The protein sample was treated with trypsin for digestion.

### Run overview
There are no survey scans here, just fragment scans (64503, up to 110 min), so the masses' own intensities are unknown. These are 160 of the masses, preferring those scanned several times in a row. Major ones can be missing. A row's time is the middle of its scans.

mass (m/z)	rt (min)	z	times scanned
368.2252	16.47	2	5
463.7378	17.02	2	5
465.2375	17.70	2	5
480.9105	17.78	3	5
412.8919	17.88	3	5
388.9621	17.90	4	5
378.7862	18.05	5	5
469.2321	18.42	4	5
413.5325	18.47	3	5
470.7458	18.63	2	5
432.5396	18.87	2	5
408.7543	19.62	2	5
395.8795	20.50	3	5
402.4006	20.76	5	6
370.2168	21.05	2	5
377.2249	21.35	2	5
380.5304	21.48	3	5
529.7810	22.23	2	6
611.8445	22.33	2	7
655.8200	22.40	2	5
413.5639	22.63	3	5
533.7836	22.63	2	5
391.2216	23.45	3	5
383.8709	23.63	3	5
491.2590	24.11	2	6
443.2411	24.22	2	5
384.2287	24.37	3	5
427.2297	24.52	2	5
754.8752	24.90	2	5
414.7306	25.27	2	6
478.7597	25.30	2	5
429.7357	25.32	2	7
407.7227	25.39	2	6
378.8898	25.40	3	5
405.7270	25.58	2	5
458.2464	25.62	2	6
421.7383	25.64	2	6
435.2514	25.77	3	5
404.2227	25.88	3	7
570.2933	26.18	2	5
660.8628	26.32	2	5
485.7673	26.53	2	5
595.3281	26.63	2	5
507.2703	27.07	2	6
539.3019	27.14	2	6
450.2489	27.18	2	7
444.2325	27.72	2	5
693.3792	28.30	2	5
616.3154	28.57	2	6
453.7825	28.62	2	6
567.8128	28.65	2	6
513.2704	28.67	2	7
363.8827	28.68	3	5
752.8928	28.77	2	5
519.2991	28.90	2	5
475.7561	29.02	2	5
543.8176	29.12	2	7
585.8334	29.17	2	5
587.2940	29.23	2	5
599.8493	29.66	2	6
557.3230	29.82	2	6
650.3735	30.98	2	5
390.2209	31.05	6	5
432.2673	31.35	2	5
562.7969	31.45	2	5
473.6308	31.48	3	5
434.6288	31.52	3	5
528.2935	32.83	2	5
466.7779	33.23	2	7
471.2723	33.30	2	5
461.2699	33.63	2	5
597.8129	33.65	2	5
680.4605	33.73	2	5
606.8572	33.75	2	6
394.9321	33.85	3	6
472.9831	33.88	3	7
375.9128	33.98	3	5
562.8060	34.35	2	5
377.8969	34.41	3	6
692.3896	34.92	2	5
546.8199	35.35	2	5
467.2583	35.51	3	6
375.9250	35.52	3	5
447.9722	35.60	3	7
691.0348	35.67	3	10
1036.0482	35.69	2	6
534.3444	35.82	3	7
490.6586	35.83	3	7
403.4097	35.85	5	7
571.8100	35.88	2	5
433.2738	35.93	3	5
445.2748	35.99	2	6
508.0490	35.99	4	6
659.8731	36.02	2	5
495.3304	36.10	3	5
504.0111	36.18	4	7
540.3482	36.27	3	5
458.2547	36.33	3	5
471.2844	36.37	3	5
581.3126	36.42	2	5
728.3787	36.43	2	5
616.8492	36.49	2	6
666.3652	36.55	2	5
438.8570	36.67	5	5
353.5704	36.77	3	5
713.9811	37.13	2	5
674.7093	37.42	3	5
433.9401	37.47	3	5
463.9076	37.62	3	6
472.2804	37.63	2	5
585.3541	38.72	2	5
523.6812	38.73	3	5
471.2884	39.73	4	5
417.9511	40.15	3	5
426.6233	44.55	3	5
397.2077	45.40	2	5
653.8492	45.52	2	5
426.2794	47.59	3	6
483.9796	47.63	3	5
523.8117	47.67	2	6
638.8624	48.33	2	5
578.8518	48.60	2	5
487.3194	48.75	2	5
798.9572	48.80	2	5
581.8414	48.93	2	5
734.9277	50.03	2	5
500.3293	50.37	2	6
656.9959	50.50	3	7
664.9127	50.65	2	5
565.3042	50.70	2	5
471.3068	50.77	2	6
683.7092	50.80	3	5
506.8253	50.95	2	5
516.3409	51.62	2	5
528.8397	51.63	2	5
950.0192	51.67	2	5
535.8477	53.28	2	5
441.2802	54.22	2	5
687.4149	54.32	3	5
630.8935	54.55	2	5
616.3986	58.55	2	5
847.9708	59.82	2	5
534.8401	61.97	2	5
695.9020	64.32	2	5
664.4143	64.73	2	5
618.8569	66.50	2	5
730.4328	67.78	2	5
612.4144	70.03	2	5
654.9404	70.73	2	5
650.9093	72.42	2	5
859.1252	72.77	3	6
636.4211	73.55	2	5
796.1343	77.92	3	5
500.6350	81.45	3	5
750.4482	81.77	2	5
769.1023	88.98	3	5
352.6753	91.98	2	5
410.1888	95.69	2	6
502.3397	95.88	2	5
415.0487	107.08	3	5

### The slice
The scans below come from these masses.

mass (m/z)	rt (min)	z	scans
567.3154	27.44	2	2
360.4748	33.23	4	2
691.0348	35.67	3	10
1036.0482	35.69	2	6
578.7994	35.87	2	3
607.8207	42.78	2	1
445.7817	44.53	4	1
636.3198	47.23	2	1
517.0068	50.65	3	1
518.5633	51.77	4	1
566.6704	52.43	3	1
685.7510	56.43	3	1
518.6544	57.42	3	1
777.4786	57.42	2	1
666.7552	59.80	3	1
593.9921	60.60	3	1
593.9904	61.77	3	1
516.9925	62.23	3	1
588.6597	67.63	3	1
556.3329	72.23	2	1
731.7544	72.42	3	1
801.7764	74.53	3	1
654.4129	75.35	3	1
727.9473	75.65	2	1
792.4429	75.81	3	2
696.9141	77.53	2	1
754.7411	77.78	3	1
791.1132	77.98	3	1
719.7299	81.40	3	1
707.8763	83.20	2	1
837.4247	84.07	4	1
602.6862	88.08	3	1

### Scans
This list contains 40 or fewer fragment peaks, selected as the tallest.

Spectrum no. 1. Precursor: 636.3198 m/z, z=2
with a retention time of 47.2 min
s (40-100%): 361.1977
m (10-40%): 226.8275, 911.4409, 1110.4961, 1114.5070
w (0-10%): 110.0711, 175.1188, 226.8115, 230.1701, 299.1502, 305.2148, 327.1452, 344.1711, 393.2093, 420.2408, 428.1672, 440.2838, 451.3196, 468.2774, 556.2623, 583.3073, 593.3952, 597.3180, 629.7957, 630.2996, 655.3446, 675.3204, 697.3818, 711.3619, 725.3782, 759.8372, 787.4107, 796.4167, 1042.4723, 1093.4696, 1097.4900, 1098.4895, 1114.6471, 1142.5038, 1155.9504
Matched peaks:
175.12  y1
361.20  y2
675.32  y5
468.28  b1
597.32  b2
725.38  b3
796.42  b4
911.44  b5
344.17  y2-NH3
440.28  a1
697.38  a3
305.21  whole tag
Candidate peptides:
#1 [TMTpro]-YEQADWR: almost certain, 99%

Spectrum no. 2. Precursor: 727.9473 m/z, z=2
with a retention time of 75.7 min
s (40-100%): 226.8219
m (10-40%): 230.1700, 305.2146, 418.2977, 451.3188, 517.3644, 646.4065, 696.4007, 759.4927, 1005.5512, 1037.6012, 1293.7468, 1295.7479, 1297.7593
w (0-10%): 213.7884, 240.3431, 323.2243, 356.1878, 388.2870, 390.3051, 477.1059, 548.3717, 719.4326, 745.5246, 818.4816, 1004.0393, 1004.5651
Matched peaks:
451.32  y1
696.40  y3
1037.60  y6
418.30  b1
517.36  b2
646.41  b3
759.49  b4
1004.57  b6
390.31  a1
719.43  prec-NH3++
305.21  whole tag
Candidate peptides:
#1 [TMTpro]-IVELMNK[TMTpro]: highly likely, 95%

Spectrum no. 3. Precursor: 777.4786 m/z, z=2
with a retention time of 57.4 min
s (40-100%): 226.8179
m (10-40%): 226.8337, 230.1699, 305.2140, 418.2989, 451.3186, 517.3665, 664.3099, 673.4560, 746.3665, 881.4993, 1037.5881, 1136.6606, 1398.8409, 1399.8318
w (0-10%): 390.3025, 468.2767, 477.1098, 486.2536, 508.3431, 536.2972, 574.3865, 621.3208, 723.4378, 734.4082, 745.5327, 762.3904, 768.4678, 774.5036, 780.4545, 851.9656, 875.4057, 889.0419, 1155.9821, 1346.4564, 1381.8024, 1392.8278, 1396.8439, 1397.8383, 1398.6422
Matched peaks:
451.32  y1
508.34  y2
723.44  y4
780.45  y5
881.50  y6
1037.59  y8
1136.66  y9
418.30  b1
517.37  b2
574.39  b3
673.46  b4
774.50  b5
390.30  a1
768.47  prec-H2O++
305.21  whole tag
Candidate peptides:
#1 [TMTpro]-LVGVTGTNGK[TMTpro]: almost certain, 99%

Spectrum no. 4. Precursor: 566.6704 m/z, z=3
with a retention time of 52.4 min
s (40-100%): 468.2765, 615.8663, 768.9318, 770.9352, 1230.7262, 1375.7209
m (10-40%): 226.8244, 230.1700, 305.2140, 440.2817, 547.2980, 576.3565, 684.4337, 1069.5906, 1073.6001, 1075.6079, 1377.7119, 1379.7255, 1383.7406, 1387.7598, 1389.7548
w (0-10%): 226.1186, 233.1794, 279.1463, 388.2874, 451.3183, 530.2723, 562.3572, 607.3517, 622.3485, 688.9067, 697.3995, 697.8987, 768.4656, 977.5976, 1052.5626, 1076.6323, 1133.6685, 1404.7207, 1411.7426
Matched peaks:
547.30  y4
1133.67  y7
1230.73  y8
615.87  y8++
468.28  b1
622.35  b3
576.36  b5++
688.91  b7++
530.27  y4-NH3
607.35  y8-NH3++
440.28  a1
226.12  internal-PQ
684.43  internal-PGPK[TMTpro]
305.21  whole tag
Candidate peptides:
#1 [TMTpro]-YPGPK[TMTpro]PQFR: almost certain, 99%

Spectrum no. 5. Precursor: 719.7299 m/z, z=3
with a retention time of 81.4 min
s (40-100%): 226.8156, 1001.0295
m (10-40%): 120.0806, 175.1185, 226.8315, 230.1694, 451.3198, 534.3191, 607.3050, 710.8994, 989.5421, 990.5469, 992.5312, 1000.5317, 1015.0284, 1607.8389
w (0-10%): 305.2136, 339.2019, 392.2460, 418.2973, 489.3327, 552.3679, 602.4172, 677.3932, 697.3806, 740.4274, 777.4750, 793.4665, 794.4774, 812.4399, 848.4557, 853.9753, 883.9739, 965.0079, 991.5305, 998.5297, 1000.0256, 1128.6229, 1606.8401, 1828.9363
Matched peaks:
175.12  y1
989.54  y8
812.44  y13++
392.25  b1
534.32  b3
697.38  b10++
853.98  b13++
1128.62  y9-NH3
1606.84  y13-NH3
339.20  internal-PQL
120.08  immonium F
305.21  whole tag
990.55  y8 13C
1607.84  y13-NH3 13C
Candidate peptides:
#1 [TMTpro]-SAAPSFFRPQLISFER: highly likely, 90%

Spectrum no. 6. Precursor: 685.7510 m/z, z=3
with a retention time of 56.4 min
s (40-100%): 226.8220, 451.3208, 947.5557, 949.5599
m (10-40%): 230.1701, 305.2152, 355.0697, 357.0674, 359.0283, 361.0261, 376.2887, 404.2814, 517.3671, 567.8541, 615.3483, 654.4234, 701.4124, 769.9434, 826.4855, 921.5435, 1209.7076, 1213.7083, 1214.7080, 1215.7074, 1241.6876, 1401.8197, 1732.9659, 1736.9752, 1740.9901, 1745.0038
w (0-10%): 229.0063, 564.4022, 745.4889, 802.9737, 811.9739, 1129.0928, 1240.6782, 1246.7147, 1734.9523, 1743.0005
Matched peaks:
451.32  y1
921.54  y5
1401.82  y10
701.41  y10++
769.94  y11++
826.49  y12++
404.28  b1
517.37  b2
654.42  b3
567.85  b8++
802.97  b12++
376.29  a1
305.22  whole tag
Candidate peptides:
#1 [TMTpro]-VLHPVAGRPMIEK[TMTpro]: highly likely, 90%

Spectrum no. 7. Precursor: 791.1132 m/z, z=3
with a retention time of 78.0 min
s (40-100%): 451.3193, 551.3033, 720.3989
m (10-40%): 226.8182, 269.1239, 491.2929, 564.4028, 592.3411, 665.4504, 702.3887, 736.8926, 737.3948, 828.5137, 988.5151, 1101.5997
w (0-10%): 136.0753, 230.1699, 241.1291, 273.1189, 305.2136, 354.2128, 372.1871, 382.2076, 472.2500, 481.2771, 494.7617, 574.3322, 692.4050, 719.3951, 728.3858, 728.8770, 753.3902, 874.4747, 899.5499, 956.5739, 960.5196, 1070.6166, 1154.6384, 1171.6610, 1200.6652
Matched peaks:
451.32  y1
564.40  y2
665.45  y3
828.51  y4
899.55  y5
956.57  y6
1070.62  y7
1171.66  y8
692.41  y10++
491.29  b1
592.34  b2
720.40  b3
874.47  b5
988.52  b6
1101.60  b7
1200.67  b8
1154.64  y8-NH3
574.33  b2-H2O
702.39  b3-H2O
960.52  a6
269.12  internal-PGN
273.12  internal-TNG
372.19  internal-VTNG
382.21  internal-PGNI
481.28  internal-PGNIV
136.08  immonium Y
305.21  whole tag
Candidate peptides:
#1 [TMTpro]-WTQPGNIVTNGAYTLK[TMTpro]: almost certain, 99%

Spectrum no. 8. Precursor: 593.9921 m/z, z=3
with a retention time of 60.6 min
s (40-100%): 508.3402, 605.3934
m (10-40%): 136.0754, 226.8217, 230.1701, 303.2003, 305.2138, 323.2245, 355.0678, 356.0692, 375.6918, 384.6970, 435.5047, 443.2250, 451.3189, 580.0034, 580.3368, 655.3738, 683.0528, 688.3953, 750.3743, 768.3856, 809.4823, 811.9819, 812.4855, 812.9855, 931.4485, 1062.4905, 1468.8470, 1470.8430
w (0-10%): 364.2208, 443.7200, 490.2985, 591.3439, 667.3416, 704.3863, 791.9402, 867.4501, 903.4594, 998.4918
Matched peaks:
451.32  y1
508.34  y2
605.39  y3
303.20  y3++
667.34  b3
768.39  b4
931.45  b5
1062.49  b6
704.39  b4-CH4SO
750.37  b4-H2O
867.45  b5-CH4SO
998.49  b6-CH4SO
903.46  a5
136.08  immonium Y
305.21  whole tag
Candidate peptides:
#1 [TMTpro]-M[Oxidation]TNTYMLPGK[TMTpro]: almost certain, 99%

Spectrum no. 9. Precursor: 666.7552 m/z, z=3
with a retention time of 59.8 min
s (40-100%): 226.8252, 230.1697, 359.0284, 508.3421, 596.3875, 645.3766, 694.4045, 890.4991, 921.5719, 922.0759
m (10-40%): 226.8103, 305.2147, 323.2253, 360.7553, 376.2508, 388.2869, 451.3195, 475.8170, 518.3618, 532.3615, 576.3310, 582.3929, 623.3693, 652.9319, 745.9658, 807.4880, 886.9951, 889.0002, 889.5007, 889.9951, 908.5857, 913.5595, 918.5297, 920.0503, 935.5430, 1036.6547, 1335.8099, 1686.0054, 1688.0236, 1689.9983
Matched peaks:
451.32  y1
508.34  y2
623.37  y3
694.40  y4
807.49  y5
935.54  y6
475.82  b3++
532.36  b4++
596.39  b5++
652.93  b6++
745.97  b8++
918.53  y6-NH3
305.21  whole tag
Candidate peptides:
#1 [TMTpro]-K[TMTpro]VNIQIADGK[TMTpro]: almost certain, 99%

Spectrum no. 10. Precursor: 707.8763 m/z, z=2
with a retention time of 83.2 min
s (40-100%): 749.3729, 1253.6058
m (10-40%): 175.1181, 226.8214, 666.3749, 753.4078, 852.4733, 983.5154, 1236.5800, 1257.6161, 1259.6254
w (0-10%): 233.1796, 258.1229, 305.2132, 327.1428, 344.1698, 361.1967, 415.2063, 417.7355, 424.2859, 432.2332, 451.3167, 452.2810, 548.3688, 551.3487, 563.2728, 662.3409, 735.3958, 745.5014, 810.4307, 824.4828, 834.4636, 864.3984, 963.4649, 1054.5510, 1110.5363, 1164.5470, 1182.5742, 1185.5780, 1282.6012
Matched peaks:
175.12  y1
361.20  y2
432.23  y3
563.27  y4
662.34  y5
749.37  y6
864.40  y7
963.46  y8
452.28  b1
551.35  b2
666.37  b3
753.41  b4
852.47  b5
983.52  b6
1054.55  b7
344.17  y2-NH3
415.21  y3-NH3
735.40  b4-H2O
834.46  b5-H2O
424.29  a1
824.48  a5
258.12  internal-AW
305.21  whole tag
Candidate peptides:
#1 [TMTpro]-FVDSVMAWR: almost certain, 99%

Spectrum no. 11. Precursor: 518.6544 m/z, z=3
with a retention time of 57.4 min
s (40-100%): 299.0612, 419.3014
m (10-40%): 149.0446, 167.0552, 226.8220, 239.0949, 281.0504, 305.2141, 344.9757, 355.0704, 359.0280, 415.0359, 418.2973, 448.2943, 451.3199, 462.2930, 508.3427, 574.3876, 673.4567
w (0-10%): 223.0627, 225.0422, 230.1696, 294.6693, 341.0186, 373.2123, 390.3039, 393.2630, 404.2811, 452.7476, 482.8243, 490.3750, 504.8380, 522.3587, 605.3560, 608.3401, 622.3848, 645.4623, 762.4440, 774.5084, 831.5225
Same neutral mass as scan 3, at another charge and at about the same time. Recurring here: that scan's b1, b3, b4, b5, y1 and y2.
Matched peaks:
451.32  y1
508.34  y2
622.38  y3
418.30  b1
574.39  b3
673.46  b4
774.51  b5
831.52  b6
605.36  y3-NH3
762.44  y5-H2O
390.30  a1
645.46  a4
305.21  whole tag
Candidate peptides:
#1 [TMTpro]-LVGVTGTNGK[TMTpro]: almost certain, 99%

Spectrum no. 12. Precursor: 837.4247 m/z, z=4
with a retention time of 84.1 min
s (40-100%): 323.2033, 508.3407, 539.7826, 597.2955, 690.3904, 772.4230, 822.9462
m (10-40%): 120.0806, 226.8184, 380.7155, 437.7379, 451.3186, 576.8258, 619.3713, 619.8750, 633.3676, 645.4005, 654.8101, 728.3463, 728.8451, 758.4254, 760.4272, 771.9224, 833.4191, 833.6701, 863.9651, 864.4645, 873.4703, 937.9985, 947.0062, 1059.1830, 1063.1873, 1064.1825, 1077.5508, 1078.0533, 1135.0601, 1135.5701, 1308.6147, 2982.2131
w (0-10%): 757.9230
Matched peaks:
451.32  y1
508.34  y2
645.40  y3
323.20  y3++
760.43  y4
380.72  y4++
437.74  y5++
539.78  y7++
597.30  y8++
1308.61  y9
654.81  y9++
728.35  y10++
576.83  b8++
633.37  b9++
690.39  b10++
771.92  b11++
1077.55  b16++
1135.06  b17++
863.97  b13-H2O++
938.00  b14-NH3++
120.08  immonium F
728.85  y10++ 13C
772.42  b11++ 13C
864.46  b13-H2O++ 13C
1078.05  b16++ 13C
1135.57  b17++ 13C
Candidate peptides:
#1 [TMTpro]-FRPYVGAGINYTTFFDN[Deamidated]GFNDHGK[TMTpro]: almost certain, 99%

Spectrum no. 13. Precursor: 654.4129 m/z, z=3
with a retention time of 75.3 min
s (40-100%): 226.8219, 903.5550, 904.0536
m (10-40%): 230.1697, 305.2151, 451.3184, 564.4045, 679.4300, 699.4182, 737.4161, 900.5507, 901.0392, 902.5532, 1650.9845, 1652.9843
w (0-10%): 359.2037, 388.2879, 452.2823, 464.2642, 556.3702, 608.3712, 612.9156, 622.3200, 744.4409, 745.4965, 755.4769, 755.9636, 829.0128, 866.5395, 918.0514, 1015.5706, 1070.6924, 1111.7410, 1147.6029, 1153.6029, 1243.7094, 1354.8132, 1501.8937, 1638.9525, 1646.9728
Matched peaks:
451.32  y1
564.40  y2
679.43  y3
1111.74  y4
556.37  y4++
612.92  y5++
755.48  y8++
452.28  b1
608.37  b3
737.42  b4
699.42  b7++
755.96  b8++
305.22  whole tag
Candidate peptides:
#1 [TMTpro]-FGVEIK[TMTpro]DLK[TMTpro]: almost certain, 99%

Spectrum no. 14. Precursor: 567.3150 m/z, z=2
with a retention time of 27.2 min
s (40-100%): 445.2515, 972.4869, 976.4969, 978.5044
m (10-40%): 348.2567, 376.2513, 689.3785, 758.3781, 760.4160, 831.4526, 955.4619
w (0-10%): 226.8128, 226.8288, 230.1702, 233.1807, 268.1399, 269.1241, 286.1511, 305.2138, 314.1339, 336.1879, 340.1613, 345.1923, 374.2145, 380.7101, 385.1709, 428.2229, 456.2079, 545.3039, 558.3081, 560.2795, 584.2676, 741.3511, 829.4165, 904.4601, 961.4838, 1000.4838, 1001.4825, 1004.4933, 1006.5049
Matched peaks:
374.21  y3
445.25  y4
560.28  y5
758.38  y7
376.25  b1
689.38  b4
760.42  b5
831.45  b6
286.15  y2-NH3
428.22  y4-NH3
741.35  y7-NH3
348.26  a1
558.31  prec-H2O++
314.13  internal-PTD
385.17  internal-PTDA
456.21  internal-PTDAA
584.27  internal-PTDAAQ
305.21  whole tag
Candidate peptides:
#1 [TMTpro]-APTDAAQR: almost certain, 99%

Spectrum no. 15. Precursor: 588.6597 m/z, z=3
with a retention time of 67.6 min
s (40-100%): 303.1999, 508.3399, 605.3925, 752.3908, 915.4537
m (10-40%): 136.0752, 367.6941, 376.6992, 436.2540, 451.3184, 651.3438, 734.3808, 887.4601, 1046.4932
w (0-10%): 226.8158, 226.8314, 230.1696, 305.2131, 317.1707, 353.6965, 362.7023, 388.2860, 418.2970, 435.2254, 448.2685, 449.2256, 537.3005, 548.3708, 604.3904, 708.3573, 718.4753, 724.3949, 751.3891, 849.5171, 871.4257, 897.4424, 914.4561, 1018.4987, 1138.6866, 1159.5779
Relative to scan 8, this peptide measures about 16.00 Da lighter. Shared peaks include scan 8's y1, y2, y3 and y3++. Moved by the same mass: that scan's b3 to 651.34, b4 to 752.39, b5 to 915.45, b6 to 1046.49.
Matched peaks:
451.32  y1
508.34  y2
605.39  y3
303.20  y3++
718.48  y4
849.52  y5
436.25  b1
537.30  b2
651.34  b3
752.39  b4
915.45  b5
1046.49  b6
1159.58  b7
734.38  b4-H2O
897.44  b5-H2O
724.39  a4
887.46  a5
1018.50  a6
136.08  immonium Y
305.21  whole tag
Candidate peptides:
#1 [TMTpro]-MTNTYMLPGK[TMTpro]: almost certain, 99%

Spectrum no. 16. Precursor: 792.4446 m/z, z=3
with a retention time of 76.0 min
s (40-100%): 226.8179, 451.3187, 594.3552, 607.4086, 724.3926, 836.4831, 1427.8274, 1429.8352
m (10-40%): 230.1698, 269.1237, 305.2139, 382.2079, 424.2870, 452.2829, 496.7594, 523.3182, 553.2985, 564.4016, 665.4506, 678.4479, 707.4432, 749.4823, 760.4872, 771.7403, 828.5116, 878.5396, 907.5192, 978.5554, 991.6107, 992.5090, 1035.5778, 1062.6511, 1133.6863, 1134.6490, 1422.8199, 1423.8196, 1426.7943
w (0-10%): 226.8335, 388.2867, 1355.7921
Matched peaks:
451.32  y1
564.40  y2
665.45  y3
828.51  y4
724.39  b3
992.51  b6
269.12  internal-PGN
382.21  internal-PGNI
305.21  whole tag
Candidate peptides:
#1 [TMTpro]-W[Trp->Kynurenin]TQPGNIVTNGAYTLK[TMTpro]: about even, 40%
#2 anything else: about even, 60%

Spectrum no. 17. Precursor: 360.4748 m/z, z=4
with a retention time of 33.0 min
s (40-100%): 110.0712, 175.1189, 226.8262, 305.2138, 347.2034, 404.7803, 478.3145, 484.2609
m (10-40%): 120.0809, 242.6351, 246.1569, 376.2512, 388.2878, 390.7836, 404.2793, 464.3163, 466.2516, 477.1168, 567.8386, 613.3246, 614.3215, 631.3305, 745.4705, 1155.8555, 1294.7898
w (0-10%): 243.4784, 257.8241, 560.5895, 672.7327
Matched peaks:
175.12  y1
246.16  y2
347.20  y3
484.26  y4
242.64  y4++
631.33  y5
376.25  b1
404.78  b2++
478.31  b3++
466.25  y4-H2O
613.32  y5-H2O
110.07  immonium H
120.08  immonium F
305.21  whole tag
Candidate peptides:
#1 [TMTpro]-AK[TMTpro]FHTAR: almost certain, 99%

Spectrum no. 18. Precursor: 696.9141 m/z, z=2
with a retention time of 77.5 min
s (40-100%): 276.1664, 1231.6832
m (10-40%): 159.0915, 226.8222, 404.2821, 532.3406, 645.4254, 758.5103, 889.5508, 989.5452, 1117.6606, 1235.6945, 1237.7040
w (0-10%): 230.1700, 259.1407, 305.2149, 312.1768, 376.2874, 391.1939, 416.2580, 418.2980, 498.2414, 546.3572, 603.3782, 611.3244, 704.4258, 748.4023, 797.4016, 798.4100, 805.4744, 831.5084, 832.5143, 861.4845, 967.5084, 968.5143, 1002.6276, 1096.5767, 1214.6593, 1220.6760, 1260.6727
Matched peaks:
276.17  y2
391.19  y3
748.40  y6
861.48  y7
989.55  y8
404.28  b1
532.34  b2
645.43  b3
758.51  b4
889.55  b5
1002.63  b6
1117.66  b7
259.14  y2-NH3
376.29  a1
305.21  whole tag
Candidate peptides:
#1 [TMTpro]-VQIIMLDTR: almost certain, 99%
Probably mixed in: [TMTpro]-IQTGTWQGIWLGEHR, 3+, precursor 696.04. Ions: y2 312.18, y4 498.24, b2 546.36, y5 611.32, b4 704.43, y6 797.40, b5 805.47, y8 967.51

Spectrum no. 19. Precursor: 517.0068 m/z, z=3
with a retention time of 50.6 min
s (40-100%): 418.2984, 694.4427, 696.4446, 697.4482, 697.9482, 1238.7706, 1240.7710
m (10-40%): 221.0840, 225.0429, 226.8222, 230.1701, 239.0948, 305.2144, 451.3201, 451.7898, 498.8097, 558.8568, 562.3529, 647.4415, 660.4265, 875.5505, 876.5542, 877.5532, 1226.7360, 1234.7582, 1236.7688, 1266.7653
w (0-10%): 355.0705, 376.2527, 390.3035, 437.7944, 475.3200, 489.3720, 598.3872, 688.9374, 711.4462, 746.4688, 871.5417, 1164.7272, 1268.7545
Matched peaks:
451.32  y1
647.44  y3
437.79  y5++
376.25  b1
475.32  b2
562.35  b3
746.47  b5
451.79  b6++
305.21  whole tag
Candidate peptides:
#1 [TMTpro]-AVSIARPVK[TMTpro]: highly likely, 90%

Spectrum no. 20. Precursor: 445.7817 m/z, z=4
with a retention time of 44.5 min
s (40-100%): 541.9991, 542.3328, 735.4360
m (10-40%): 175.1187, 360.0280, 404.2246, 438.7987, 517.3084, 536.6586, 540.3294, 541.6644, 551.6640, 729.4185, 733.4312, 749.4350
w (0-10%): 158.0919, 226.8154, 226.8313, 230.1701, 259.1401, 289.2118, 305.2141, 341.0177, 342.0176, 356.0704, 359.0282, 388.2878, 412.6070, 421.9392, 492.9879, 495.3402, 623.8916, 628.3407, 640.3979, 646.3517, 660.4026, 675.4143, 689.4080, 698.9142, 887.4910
Matched peaks:
175.12  y1
404.22  y4
517.31  y5
646.35  y6
887.49  y8
660.40  y9++
421.94  b5+++
158.09  y1-NH3
259.14  y2-NH3
628.34  y6-H2O
438.80  b2-NH3++
495.34  b3-NH3++
623.89  b5-NH3++
305.21  whole tag
Candidate peptides:
#1 [TMTpro]-RK[TMTpro]LQELGATR: almost certain, 99%

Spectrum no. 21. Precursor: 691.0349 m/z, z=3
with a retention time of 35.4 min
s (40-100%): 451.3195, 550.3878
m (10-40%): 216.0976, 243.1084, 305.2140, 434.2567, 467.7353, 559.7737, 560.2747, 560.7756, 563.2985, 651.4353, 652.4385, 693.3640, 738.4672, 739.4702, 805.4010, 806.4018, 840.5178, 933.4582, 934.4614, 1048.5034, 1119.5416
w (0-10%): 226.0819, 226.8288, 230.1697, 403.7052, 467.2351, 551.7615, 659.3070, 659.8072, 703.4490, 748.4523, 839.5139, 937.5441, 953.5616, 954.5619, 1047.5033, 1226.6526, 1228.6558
Matched peaks:
451.32  y1
550.39  y2
651.44  y3
738.47  y4
839.51  y5
953.56  y6
434.26  b1
563.30  b2
805.40  b4
933.46  b5
1047.50  b6
216.10  internal-NT
243.11  internal-QN
305.21  whole tag
Candidate peptides:
#1 [TMTpro]-EEQNQNANTSTVK[TMTpro]: almost certain, 99%

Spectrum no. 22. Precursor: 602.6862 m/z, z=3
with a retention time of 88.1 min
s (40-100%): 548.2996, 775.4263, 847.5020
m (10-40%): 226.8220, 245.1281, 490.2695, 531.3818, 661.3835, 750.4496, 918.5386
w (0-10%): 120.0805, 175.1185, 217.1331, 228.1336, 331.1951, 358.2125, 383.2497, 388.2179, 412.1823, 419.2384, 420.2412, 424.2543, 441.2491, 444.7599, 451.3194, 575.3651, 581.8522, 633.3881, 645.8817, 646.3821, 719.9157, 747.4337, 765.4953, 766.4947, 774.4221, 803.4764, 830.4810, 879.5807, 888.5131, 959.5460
Matched peaks:
175.12  y1
750.45  y6
847.50  y7
424.25  y7++
918.54  y8
420.24  b1
548.30  b3
661.38  b4
775.43  b5
888.51  b6
959.55  b7
830.48  y7-NH3
633.39  a4
747.43  a5
217.13  internal-PF-CO
228.13  internal-LN
245.13  internal-PF
358.21  internal-PFI
120.08  immonium F
Candidate peptides:
#1 [TMTpro]-DAGLNIAPFITLTR: almost certain, 99%

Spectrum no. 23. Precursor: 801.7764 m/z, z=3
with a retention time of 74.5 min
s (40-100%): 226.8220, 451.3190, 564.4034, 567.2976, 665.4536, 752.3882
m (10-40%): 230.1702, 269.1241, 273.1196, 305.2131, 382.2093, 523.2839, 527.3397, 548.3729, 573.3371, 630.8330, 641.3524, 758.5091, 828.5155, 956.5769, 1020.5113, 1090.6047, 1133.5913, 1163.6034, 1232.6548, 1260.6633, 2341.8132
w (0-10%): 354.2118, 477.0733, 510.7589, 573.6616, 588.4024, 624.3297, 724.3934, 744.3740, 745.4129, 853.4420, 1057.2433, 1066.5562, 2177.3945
Compared with scan 7, the neutral mass is about 31.99 Da heavier. The peaks in common include scan 7's y1, y2, y3, y4 and y6. Moved by the same mass: that scan's b1 to 523.28, b2 to 624.33, b3 to 752.39, b6 to 1020.51, b7 to 1133.59.
Matched peaks:
451.32  y1
564.40  y2
665.45  y3
828.52  y4
956.58  y6
523.28  b1
624.33  b2
752.39  b3
1020.51  b6
1133.59  b7
1232.65  b8
724.39  a3
269.12  internal-PGN
273.12  internal-TNG
382.21  internal-PGNI
305.21  whole tag
Candidate peptides:
#1 [TMTpro]-W[Dioxidation]TQPGNIVTNGAYTLK[TMTpro]: highly likely, 90%

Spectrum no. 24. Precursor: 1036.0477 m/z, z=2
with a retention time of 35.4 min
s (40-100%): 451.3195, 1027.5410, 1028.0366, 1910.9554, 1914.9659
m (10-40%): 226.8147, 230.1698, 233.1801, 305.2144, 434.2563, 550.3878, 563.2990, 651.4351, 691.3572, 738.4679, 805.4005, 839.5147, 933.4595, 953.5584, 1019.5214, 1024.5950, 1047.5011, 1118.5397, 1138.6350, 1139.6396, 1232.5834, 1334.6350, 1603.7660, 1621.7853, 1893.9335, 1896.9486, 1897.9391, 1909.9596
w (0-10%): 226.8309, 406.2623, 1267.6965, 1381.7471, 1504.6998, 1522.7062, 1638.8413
The same neutral mass as scan 21, at another charge and at about the same time. Recurring here: that scan's b5, b6, y1, y2, y3, y4, y5 and y6.
Matched peaks:
451.32  y1
550.39  y2
651.44  y3
738.47  y4
839.51  y5
953.56  y6
1024.60  y7
1138.64  y8
434.26  b1
563.30  b2
691.36  b3
805.40  b4
933.46  b5
1047.50  b6
1118.54  b7
1232.58  b8
406.26  a1
1027.54  prec-NH3++
305.21  whole tag
1028.04  prec-NH3++ 13C
1139.64  y8 13C
Candidate peptides:
#1 [TMTpro]-EEQNQNANTSTVK[TMTpro]: almost certain, 99%

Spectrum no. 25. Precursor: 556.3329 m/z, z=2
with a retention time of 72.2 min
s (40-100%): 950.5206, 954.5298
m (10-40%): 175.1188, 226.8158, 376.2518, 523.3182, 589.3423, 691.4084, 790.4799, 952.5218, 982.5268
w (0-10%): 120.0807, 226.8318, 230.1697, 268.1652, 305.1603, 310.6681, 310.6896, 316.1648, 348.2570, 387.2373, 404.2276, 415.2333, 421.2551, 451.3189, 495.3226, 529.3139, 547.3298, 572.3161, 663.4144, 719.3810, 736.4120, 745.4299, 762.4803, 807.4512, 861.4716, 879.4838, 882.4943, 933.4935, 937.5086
Matched peaks:
175.12  y1
421.26  y3
589.34  y5
736.41  y6
376.25  b1
523.32  b2
691.41  b4
790.48  b5
305.16  y2-NH3
404.23  y3-NH3
572.32  y5-NH3
719.38  y6-NH3
348.26  a1
495.32  a2
663.41  a4
762.48  a5
547.33  prec-H2O++
268.17  internal-PAV
316.16  internal-FPA
415.23  internal-FPAV
120.08  immonium F
Candidate peptides:
#1 [TMTpro]-AFPAVFR: almost certain, 99%

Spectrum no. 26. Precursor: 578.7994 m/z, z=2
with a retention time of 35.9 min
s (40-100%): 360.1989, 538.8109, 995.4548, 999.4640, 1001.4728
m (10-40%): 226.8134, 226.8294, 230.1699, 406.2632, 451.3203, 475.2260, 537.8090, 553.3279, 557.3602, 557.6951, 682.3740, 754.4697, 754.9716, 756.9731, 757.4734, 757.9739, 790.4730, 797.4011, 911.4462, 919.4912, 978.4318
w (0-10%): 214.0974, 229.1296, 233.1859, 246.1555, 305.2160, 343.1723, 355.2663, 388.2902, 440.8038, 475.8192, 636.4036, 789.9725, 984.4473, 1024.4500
Matched peaks:
246.16  y2
360.20  y3
475.23  y4
406.26  b1
553.33  b2
682.37  b3
797.40  b4
911.45  b5
229.13  y2-NH3
343.17  y3-NH3
305.22  whole tag
Candidate peptides:
#1 [TMTpro]-TFEDNAR: almost certain, 99%

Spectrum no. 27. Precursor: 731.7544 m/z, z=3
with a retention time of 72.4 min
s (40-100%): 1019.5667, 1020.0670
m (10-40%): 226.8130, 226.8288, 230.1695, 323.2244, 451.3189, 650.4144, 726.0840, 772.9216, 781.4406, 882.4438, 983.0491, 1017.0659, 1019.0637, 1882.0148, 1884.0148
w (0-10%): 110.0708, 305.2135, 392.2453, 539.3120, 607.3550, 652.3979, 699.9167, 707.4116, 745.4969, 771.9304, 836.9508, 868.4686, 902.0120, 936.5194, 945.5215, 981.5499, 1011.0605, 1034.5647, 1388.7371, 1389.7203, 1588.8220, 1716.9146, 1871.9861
Matched peaks:
451.32  y1
707.41  y10++
392.25  b1
539.31  b2
652.40  b3
726.08  prec-NH3+++
110.07  immonium H
305.21  whole tag
Candidate peptides:
#1 [TMTpro]-SFLQALDDHGQLLK[TMTpro]: more likely than not, 70%
#2 anything else: less likely, 30%

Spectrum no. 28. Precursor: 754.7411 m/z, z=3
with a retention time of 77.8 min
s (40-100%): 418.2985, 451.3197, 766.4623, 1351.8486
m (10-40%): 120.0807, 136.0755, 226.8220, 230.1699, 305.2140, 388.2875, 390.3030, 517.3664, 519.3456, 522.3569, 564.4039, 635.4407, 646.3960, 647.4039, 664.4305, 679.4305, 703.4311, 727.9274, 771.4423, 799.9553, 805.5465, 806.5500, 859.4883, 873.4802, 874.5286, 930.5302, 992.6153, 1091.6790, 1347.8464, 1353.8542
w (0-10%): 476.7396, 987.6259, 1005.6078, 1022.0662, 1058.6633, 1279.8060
Matched peaks:
451.32  y1
664.43  y3
1005.61  y6
647.40  y3-NH3
120.08  immonium F
305.21  whole tag
Candidate peptides:
#1 [TMTpro]-GVM[Oxidation]ENTSFAPLMNVK[TMTpro]: about even, 60%
#2 anything else: about even, 40%

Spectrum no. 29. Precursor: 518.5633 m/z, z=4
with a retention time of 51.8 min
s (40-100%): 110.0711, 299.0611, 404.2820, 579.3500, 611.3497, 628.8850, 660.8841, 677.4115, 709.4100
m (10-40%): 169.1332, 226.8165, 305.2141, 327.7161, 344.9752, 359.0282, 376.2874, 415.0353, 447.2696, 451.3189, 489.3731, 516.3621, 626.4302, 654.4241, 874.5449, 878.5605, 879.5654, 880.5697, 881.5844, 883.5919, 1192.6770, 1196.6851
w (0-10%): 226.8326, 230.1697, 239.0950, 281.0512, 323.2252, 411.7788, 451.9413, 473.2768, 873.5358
Relative to scan 6, the neutral mass is about 15.99 Da heavier. Recurring here: scan 6's b1, b3 and y1. Moved by the same mass, divided by the ion's charge: that scan's y10++ to 709.41.
Matched peaks:
451.32  y1
611.35  y8++
660.88  y9++
709.41  y10++
473.28  y10+++
404.28  b1
654.42  b3
327.72  b3++
873.54  y5-CH4SO
579.35  y8-CH4SO++
628.89  y9-CH4SO++
677.41  y10-CH4SO++
376.29  a1
489.37  a2
626.43  a3
447.27  internal-LHPV
110.07  immonium H
305.21  whole tag
874.54  y5-CH4SO 13C
Candidate peptides:
#1 [TMTpro]-VLHPVAGRPM[Oxidation]IEK[TMTpro]: highly likely, 90%

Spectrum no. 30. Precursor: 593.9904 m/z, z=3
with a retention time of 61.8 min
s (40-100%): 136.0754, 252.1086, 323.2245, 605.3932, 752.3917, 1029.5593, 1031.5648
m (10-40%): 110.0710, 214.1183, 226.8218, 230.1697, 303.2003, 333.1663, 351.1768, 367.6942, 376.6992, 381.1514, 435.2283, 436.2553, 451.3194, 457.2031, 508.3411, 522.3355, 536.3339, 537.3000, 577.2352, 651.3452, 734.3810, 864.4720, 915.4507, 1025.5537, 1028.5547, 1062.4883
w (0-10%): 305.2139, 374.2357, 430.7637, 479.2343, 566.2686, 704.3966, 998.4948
The same precursor as scan 8. A modification may sit on another residue here, which would move the fragments between the two sites. Recurring here: scan 8's b6, y1, y2, y3 and y3++.
Matched peaks:
451.32  y1
508.34  y2
605.39  y3
303.20  y3++
436.26  b1
537.30  b2
651.35  b3
752.39  b4
915.45  b5
1062.49  b6
734.38  b4-H2O
998.49  b6-CH4SO
136.08  immonium Y
305.21  whole tag
Candidate peptides:
#1 [TMTpro]-MTNTYM[Oxidation]LPGK[TMTpro]: almost certain, 99%

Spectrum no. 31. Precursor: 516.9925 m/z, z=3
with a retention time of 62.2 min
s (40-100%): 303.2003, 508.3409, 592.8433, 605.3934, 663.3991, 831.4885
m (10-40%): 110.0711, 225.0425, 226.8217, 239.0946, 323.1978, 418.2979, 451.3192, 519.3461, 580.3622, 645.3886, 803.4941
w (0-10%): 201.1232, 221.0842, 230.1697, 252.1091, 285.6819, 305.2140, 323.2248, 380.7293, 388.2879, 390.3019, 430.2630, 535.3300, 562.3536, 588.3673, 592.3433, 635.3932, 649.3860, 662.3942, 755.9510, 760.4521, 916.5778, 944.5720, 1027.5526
Matched peaks:
451.32  y1
508.34  y2
605.39  y3
303.20  y3++
418.30  b1
519.35  b2
663.40  b4
760.45  b5
831.49  b6
944.57  b7
588.37  b3-H2O
645.39  b4-H2O
390.30  a1
803.49  a6
916.58  a7
305.21  whole tag
Candidate peptides:
#1 [TMTpro]-LTSGPALPGK[TMTpro]: almost certain, 99%

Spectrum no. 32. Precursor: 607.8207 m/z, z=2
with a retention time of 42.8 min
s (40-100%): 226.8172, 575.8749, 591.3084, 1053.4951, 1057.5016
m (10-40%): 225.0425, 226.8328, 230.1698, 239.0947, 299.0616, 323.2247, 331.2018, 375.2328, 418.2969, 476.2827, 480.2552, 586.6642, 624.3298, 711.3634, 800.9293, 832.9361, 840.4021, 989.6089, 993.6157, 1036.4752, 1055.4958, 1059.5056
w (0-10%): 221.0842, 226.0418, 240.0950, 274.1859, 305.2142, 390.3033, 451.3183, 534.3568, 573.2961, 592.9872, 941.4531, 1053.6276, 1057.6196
Matched peaks:
274.19  y2
375.23  y3
591.31  y5
624.33  b3
711.36  b4
840.40  b5
941.45  b6
573.30  y5-H2O
305.21  whole tag
Candidate peptides:
#1 [TMTpro]-GFDSETVR: highly likely, 95%

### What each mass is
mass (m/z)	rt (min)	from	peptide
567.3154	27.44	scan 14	[TMTpro]-APTDAAQR
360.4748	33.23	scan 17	[TMTpro]-AK[TMTpro]FHTAR
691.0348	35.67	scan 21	[TMTpro]-EEQNQNANTSTVK[TMTpro]
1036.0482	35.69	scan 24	[TMTpro]-EEQNQNANTSTVK[TMTpro]
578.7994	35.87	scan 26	[TMTpro]-TFEDNAR
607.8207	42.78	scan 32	[TMTpro]-GFDSETVR
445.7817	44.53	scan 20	[TMTpro]-RK[TMTpro]LQELGATR
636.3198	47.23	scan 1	[TMTpro]-YEQADWR
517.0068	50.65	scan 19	[TMTpro]-AVSIARPVK[TMTpro]
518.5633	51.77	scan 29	[TMTpro]-VLHPVAGRPM[Oxidation]IEK[TMTpro]
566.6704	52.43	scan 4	[TMTpro]-YPGPK[TMTpro]PQFR
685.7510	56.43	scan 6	[TMTpro]-VLHPVAGRPMIEK[TMTpro]
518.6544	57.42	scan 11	[TMTpro]-LVGVTGTNGK[TMTpro]
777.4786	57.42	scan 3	[TMTpro]-LVGVTGTNGK[TMTpro]
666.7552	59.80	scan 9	[TMTpro]-K[TMTpro]VNIQIADGK[TMTpro]
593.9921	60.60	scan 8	[TMTpro]-M[Oxidation]TNTYMLPGK[TMTpro]
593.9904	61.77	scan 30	[TMTpro]-MTNTYM[Oxidation]LPGK[TMTpro]
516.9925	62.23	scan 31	[TMTpro]-LTSGPALPGK[TMTpro]
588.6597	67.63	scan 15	[TMTpro]-MTNTYMLPGK[TMTpro]
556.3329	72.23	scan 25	[TMTpro]-AFPAVFR
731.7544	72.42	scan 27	[TMTpro]-SFLQALDDHGQLLK[TMTpro] (uncertain)
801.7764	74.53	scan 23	[TMTpro]-W[Dioxidation]TQPGNIVTNGAYTLK[TMTpro]
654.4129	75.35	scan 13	[TMTpro]-FGVEIK[TMTpro]DLK[TMTpro]
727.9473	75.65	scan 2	[TMTpro]-IVELMNK[TMTpro]
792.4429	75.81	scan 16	[TMTpro]-W[Trp->Kynurenin]TQPGNIVTNGAYTLK[TMTpro] (only a guess)
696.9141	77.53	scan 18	[TMTpro]-VQIIMLDTR
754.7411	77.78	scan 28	[TMTpro]-GVM[Oxidation]ENTSFAPLMNVK[TMTpro] (uncertain)
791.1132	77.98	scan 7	[TMTpro]-WTQPGNIVTNGAYTLK[TMTpro]
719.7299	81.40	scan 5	[TMTpro]-SAAPSFFRPQLISFER
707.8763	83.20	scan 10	[TMTpro]-FVDSVMAWR
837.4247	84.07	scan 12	[TMTpro]-FRPYVGAGINYTTFFDN[Deamidated]GFNDHGK[TMTpro]
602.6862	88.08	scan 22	[TMTpro]-DAGLNIAPFITLTR